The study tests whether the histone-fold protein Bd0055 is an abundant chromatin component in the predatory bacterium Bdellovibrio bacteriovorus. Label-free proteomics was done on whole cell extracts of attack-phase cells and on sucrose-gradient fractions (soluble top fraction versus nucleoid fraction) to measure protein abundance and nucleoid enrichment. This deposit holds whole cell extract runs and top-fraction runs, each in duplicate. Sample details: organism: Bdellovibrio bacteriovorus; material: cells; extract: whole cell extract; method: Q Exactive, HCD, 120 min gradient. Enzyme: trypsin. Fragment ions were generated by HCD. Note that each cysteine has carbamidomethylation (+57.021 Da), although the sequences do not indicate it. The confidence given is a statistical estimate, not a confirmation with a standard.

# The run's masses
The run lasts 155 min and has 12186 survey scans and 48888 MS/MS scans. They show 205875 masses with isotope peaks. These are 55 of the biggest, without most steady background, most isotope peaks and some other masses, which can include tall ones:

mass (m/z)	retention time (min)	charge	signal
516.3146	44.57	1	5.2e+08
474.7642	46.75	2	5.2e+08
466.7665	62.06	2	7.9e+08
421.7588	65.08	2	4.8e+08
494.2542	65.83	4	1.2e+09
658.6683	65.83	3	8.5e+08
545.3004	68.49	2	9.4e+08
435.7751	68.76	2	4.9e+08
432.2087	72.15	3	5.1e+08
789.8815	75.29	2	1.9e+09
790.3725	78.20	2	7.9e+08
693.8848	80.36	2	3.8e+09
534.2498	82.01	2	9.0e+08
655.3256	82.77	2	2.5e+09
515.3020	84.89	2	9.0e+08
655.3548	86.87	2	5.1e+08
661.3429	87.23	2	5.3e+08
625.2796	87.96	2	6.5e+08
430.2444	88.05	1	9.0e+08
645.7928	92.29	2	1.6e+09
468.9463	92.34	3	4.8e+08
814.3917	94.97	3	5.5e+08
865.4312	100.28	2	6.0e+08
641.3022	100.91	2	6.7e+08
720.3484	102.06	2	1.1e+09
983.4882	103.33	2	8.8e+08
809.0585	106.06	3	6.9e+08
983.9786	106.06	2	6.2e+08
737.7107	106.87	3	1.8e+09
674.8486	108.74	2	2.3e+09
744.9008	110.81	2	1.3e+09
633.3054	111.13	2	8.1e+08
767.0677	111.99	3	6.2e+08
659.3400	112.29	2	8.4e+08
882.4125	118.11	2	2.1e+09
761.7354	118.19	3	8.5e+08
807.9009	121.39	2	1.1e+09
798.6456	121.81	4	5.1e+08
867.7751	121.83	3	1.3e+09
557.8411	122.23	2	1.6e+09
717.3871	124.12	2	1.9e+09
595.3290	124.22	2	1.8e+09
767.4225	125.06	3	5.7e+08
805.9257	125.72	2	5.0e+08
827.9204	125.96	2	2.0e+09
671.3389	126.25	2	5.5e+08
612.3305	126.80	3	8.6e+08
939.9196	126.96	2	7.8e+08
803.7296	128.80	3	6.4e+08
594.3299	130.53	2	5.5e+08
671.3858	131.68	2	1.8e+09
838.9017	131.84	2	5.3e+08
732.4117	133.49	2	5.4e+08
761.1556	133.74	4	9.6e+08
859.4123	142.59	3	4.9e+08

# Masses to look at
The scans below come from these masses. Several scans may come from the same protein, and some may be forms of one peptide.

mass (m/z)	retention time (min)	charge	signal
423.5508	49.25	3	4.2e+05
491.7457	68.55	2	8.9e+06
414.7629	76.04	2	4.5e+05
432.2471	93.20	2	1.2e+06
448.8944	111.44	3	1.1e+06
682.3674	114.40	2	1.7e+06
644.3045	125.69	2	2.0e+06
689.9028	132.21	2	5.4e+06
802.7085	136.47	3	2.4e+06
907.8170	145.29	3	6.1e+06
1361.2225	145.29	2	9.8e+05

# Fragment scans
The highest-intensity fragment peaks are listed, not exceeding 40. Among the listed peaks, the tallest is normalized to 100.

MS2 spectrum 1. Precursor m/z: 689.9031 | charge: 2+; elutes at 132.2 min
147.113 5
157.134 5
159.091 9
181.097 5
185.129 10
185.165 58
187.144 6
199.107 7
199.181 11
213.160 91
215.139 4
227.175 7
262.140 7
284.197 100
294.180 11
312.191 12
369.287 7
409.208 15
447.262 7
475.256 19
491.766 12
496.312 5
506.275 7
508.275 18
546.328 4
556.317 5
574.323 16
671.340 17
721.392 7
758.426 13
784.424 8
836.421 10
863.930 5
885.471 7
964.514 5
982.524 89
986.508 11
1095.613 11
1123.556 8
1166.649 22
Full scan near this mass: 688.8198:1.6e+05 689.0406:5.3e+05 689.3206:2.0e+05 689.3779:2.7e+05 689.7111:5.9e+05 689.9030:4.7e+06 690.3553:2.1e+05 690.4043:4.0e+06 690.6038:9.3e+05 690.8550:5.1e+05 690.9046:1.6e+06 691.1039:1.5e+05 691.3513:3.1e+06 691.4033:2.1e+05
Interpretation: VLALPTLYVFDK
Estimated confidence: high
Protein: Cytochrome c biogenesis (Thioredoxin) related protein (resA, Q6ML15)
Peaks accounted for: y1 (147.113); LA-CO internal (157.134); PT-H2O internal (181.097); LA internal (185.129); a2 (185.165); TL-CO internal (187.144); PT internal (199.107); b2 (213.160); TL internal (215.139); y2 (262.140); b3 (284.197); LPT-H2O internal (294.180); LPT internal (312.191); y3 (409.208); PTLY internal (475.256); y8^2 (491.766); y4 (508.275); PTLYV internal (574.323); y5 (671.340); PTLYVF internal (721.392); y6 (784.424); y7 (885.471); y8-H2O (964.514); y8 (982.524); y9 (1095.613); y10 (1166.649)

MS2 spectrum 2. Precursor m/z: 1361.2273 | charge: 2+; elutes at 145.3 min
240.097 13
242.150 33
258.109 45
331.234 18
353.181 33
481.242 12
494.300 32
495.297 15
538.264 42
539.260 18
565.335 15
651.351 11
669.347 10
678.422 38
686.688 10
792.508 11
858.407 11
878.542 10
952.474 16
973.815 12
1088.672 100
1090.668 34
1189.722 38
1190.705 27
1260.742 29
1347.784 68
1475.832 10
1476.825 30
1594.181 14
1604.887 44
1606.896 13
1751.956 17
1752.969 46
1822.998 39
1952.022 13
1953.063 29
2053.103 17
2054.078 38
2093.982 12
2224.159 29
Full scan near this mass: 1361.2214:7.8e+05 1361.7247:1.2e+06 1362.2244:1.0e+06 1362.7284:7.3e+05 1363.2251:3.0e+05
Interpretation: EQLQGLTEAFEQSATPLSLLAYAIK
Estimated confidence: high
Protein: Uncharacterized protein (Bd1937, Q6MLR9)
Peaks accounted for: b2-H2O (240.097); QL internal (242.150); b2 (258.109); y3 (331.234); b3-H2O (353.181); b4-H2O (481.242); y4 (494.300); b5-H2O (538.264); y5 (565.335); b6-H2O (651.351); b6 (669.347); y6 (678.422); y8 (878.542); b9-H2O (952.474); y10 (1088.672); y11 (1189.722); y12 (1260.742); y13 (1347.784); y14 (1475.832); y15 (1604.887); y16 (1751.956); y17 (1822.998); y18 (1952.022); y19 (2053.103)

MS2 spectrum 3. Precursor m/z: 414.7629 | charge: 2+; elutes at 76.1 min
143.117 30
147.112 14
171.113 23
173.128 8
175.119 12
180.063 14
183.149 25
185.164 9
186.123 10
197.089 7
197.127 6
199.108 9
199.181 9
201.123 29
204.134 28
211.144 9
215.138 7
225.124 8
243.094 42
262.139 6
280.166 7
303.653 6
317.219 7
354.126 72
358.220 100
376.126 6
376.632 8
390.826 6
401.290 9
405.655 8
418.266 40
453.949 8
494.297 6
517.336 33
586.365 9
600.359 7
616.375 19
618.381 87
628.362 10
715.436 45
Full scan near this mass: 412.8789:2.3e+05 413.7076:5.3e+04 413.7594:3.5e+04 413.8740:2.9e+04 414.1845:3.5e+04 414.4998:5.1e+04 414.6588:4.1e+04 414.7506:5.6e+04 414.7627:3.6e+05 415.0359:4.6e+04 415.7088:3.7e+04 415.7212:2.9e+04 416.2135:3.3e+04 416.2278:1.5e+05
Interpretation: LPTVTLGK
Estimated confidence: high
Protein: Cytochrome c biogenesis (Thioredoxin) related protein (resA, Q6ML15)
Peaks accounted for: LG-CO internal (143.117); y1 (147.112); LG internal (171.113); a2 (183.149); y2-H2O (186.123); TL-H2O internal (197.127); PT internal (199.108); y4-NH3^2 (201.123); y2 (204.134); b2 (211.144); TL internal (215.138); y3 (317.219); y7^2 (358.220); y4 (418.266); b5-H2O (494.297); y5 (517.336); y6 (618.381); y7 (715.436)

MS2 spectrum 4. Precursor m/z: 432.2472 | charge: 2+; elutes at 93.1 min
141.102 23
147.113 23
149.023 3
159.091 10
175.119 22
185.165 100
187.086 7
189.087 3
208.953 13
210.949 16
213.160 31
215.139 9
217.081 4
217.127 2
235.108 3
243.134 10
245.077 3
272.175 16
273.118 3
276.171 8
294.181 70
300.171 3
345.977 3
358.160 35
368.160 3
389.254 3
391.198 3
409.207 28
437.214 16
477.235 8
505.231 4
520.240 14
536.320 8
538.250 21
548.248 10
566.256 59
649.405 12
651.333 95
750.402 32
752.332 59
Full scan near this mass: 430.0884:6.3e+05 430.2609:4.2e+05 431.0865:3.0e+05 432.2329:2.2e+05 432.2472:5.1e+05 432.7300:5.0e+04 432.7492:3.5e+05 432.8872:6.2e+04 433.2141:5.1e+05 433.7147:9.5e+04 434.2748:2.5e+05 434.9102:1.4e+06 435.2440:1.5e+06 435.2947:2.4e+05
Interpretation: LVLEDFK
Estimated confidence: high
Protein: Cytochrome c biogenesis (Thioredoxin) related protein (resA, Q6ML15)
Peaks accounted for: y1 (147.113); a2 (185.165); b2 (213.160); LE-CO internal (215.139); ED-CO internal (217.081); LE internal (243.134); ED internal (245.077); y2-H2O (276.171); y2 (294.181); LED internal (358.160); y3-H2O (391.198); y3 (409.207); LEDF internal (505.231); y4-H2O (520.240); y4 (538.250); y5 (651.333); y6 (750.402)

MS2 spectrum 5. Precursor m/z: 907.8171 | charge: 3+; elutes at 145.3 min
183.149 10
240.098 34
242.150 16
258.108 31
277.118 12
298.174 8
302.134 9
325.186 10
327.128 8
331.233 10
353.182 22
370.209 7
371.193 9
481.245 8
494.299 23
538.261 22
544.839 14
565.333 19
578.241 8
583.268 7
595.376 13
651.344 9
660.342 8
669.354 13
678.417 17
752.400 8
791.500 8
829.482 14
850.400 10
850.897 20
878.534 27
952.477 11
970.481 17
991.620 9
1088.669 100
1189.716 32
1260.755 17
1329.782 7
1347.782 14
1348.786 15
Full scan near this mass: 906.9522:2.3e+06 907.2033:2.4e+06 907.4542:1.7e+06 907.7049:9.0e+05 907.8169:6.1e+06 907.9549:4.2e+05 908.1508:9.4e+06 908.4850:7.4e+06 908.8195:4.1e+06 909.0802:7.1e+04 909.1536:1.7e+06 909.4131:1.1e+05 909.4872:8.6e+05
Same neutral mass as scan 2, in a different charge state and at about the same time. Recurring here: scan 2's y4, y5, y6, y8, y10, y11, y12 and y13.
Interpretation: EQLQGLTEAFEQSATPLSLLAYAIK
Estimated confidence: high
Protein: Uncharacterized protein (Bd1937, Q6MLR9)
Peaks accounted for: b2-H2O (240.098); QL internal (242.150); b2 (258.108); FE internal (277.118); PLS internal (298.174); TEA internal (302.134); y3 (331.233); b3-H2O (353.182); QLQ internal (370.209); b3 (371.193); y4 (494.299); b5-H2O (538.261); y10^2 (544.839); y5 (565.333); PLSLLA internal (595.376); b6-H2O (651.344); b6 (669.354); y6 (678.417); b7-H2O (752.400); y7 (791.500); y8 (878.534); b9-H2O (952.477); b9 (970.481); y9 (991.620); y10 (1088.669); y11 (1189.716); y12 (1260.755); y13-H2O (1329.782); y13 (1347.782); y13 M+1 (1348.786)

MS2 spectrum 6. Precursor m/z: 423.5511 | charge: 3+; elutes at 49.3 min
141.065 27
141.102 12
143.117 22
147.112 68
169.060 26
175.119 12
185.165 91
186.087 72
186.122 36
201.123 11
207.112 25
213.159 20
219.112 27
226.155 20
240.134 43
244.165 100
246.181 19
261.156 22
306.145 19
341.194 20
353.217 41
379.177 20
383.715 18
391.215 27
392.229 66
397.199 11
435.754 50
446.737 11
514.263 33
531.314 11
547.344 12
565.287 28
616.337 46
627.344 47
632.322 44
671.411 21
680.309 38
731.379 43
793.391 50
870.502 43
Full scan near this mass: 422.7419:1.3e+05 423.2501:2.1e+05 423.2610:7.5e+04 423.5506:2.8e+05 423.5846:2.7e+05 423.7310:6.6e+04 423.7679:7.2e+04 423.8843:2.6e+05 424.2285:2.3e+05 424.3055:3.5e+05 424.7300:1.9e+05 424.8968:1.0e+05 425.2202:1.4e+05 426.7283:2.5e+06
Interpretation: ASFAVLDSHHGK
Estimated confidence: high
Protein: Hemolysin (Bd0200, Q6MR94)
Peaks accounted for: b2-H2O (141.065); y1 (147.112); y2-H2O (186.122); b3 (306.145); y3 (341.194); y7^2 (397.199); y8^2 (446.737); y5 (565.287); y6 (680.309); y7 (793.391)

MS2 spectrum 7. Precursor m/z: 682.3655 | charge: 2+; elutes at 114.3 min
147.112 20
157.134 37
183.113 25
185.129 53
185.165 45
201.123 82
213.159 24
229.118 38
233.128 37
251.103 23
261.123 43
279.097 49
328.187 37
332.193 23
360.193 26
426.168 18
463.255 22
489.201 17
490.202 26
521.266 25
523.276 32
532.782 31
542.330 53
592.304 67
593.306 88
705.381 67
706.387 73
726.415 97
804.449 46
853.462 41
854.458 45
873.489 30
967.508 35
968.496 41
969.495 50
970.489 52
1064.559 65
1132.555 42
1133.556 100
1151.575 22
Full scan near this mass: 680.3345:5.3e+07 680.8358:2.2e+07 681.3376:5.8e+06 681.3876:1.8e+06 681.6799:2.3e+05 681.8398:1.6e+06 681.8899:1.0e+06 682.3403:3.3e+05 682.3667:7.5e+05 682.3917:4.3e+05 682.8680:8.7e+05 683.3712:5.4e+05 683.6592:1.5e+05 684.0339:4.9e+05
Interpretation: VLDYFPSPIQGK
Estimated confidence: high
Protein: Hemolysin (Bd0200, Q6MR94)
Peaks accounted for: y1 (147.112); a2 (185.165); b2 (213.159); b3 (328.187); y3 (332.193); DYF internal (426.168); y5 (542.330); y7 (726.415); y8 (873.489); y10-H2O (1133.556); y10 (1151.575)

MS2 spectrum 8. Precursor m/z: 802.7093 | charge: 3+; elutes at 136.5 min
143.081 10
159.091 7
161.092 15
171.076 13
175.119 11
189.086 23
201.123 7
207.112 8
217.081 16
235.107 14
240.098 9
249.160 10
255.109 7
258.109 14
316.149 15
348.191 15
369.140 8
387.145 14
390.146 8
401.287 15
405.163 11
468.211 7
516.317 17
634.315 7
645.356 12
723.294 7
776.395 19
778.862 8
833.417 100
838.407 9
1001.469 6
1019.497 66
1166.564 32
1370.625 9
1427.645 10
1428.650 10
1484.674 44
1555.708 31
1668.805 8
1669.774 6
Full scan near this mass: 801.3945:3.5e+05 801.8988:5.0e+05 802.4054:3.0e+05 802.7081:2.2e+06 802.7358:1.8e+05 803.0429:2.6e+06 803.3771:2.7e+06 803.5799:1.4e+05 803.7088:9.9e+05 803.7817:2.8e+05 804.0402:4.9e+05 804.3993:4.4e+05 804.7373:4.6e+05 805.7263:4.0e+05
Interpretation: DAAEGALTIKSNNDAGAWEWMR
Estimated confidence: very low
Other candidates: AAPEFQ(deam)PLSEDELQLGETGDEK as its M+2 isotope (very low)
Peaks accounted for, taking the likeliest candidate: imm(W) (159.091); y1 (175.119); b3-H2O (240.098); b3 (258.109); b4-H2O (369.140); b4 (387.145); y7^2 (468.211); b13-H2O^2 (634.315); y18-H2O^2 (1001.469)

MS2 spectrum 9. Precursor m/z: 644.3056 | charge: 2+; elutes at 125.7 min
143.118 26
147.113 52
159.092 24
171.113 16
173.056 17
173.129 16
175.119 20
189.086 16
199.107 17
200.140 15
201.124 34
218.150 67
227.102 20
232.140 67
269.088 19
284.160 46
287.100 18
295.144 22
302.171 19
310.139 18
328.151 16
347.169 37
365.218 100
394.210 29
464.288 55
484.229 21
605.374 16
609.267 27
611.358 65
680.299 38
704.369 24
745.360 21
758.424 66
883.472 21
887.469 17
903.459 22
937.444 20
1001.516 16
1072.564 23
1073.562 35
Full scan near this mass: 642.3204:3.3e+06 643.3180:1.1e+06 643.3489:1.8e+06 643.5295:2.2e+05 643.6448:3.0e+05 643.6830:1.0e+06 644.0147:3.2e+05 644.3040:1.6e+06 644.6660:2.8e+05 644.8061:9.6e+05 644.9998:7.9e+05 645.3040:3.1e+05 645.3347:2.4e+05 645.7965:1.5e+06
Interpretation: DGNNEFFVFAK
Estimated confidence: high
Protein: Hemolysin (Bd0200, Q6MR94)
Peaks accounted for: y1 (147.113); b2 (173.056); y2-H2O (200.140); y2-NH3 (201.124); y2 (218.150); b3-H2O (269.088); b3 (287.100); FF internal (295.144); y3 (365.218); FFV internal (394.210); y4 (464.288); y5 (611.358); y6 (758.424); y7 (887.469); y8 (1001.516)

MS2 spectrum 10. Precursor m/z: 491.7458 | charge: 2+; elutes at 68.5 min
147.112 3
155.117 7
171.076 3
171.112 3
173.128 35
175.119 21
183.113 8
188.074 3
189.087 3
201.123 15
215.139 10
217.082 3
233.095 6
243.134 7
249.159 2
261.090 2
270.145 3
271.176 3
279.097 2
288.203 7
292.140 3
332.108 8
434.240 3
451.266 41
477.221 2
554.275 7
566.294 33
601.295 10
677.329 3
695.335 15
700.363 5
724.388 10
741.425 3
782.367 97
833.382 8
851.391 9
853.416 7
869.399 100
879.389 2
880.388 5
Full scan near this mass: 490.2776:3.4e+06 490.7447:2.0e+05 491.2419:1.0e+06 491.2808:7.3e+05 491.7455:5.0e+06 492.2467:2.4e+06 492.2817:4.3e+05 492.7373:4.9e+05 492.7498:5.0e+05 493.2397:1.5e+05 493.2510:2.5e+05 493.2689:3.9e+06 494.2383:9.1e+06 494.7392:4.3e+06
Interpretation: LSSEDYLR
Estimated confidence: high
Protein: Uncharacterized protein (Bd1937, Q6MLR9)
Peaks accounted for: a2 (173.128); y1 (175.119); b2-H2O (183.113); SE-CO internal (189.087); b2 (201.123); SE internal (217.082); b3-H2O (270.145); y2-NH3 (271.176); DY internal (279.097); y2 (288.203); SED internal (332.108); y3-NH3 (434.240); y3 (451.266); y4 (566.294); y5-H2O (677.329); y5 (695.335); y6 (782.367); y7-H2O (851.391); y7 (869.399)

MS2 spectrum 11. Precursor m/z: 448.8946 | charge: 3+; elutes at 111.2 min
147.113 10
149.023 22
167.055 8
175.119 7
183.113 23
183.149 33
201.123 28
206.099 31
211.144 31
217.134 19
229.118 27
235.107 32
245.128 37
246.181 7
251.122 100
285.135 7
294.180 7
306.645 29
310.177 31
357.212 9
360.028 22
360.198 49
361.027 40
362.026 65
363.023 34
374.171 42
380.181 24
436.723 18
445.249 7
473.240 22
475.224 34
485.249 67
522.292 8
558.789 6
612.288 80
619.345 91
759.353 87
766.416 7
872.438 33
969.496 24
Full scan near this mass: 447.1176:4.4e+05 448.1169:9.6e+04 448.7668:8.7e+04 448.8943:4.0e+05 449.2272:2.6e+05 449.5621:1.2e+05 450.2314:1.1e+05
Interpretation: LDFPLFHDQGR
Estimated confidence: high
Protein: Cytochrome c biogenesis (Thioredoxin) related protein (resA, Q6ML15)
Peaks accounted for: y1 (175.119); PL-CO internal (183.149); a2 (201.123); PL internal (211.144); FP-CO internal (217.134); b2 (229.118); FP internal (245.128); FH internal (285.135); y5^2 (306.645); y3 (360.198); y6^2 (380.181); y7^2 (436.723); b4 (473.240); y4 (475.224); y8^2 (485.249); y9^2 (558.789); y5 (612.288); y6 (759.353); y7 (872.438); y8 (969.496)

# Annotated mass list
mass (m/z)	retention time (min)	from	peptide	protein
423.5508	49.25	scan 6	ASFAVLDSHHGK	Hemolysin (Q6MR94)
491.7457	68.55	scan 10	LSSEDYLR	Uncharacterized protein (Q6MLR9)
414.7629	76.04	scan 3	LPTVTLGK	resA
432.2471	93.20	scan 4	LVLEDFK	resA
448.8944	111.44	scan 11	LDFPLFHDQGR	resA
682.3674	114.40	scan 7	VLDYFPSPIQGK	Hemolysin (Q6MR94)
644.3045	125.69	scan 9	DGNNEFFVFAK	Hemolysin (Q6MR94)
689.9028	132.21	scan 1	VLALPTLYVFDK	resA
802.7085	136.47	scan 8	DAAEGALTIKSNNDAGAWEWMR (only a guess)	-
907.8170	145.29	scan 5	EQLQGLTEAFEQSATPLSLLAYAIK	Uncharacterized protein (Q6MLR9)
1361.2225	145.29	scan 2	EQLQGLTEAFEQSATPLSLLAYAIK	Uncharacterized protein (Q6MLR9)

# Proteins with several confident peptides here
- Scans 1, 3, 4 and 11: 4 peptides of Cytochrome c biogenesis (Thioredoxin) related protein (resA, Q6ML15). These scans cover residues 30-37 and 105-134 of its 163 residues.
- Scans 2, 5 and 10: 2 peptides of Uncharacterized protein (Bd1937, Q6MLR9). These scans cover residues 71-95 and 99-106 of its 543 residues.
- Scans 6, 7 and 9: 3 peptides of Hemolysin (Bd0200, Q6MR94). These scans cover residues 46-57 and 234-256 of its 258 residues.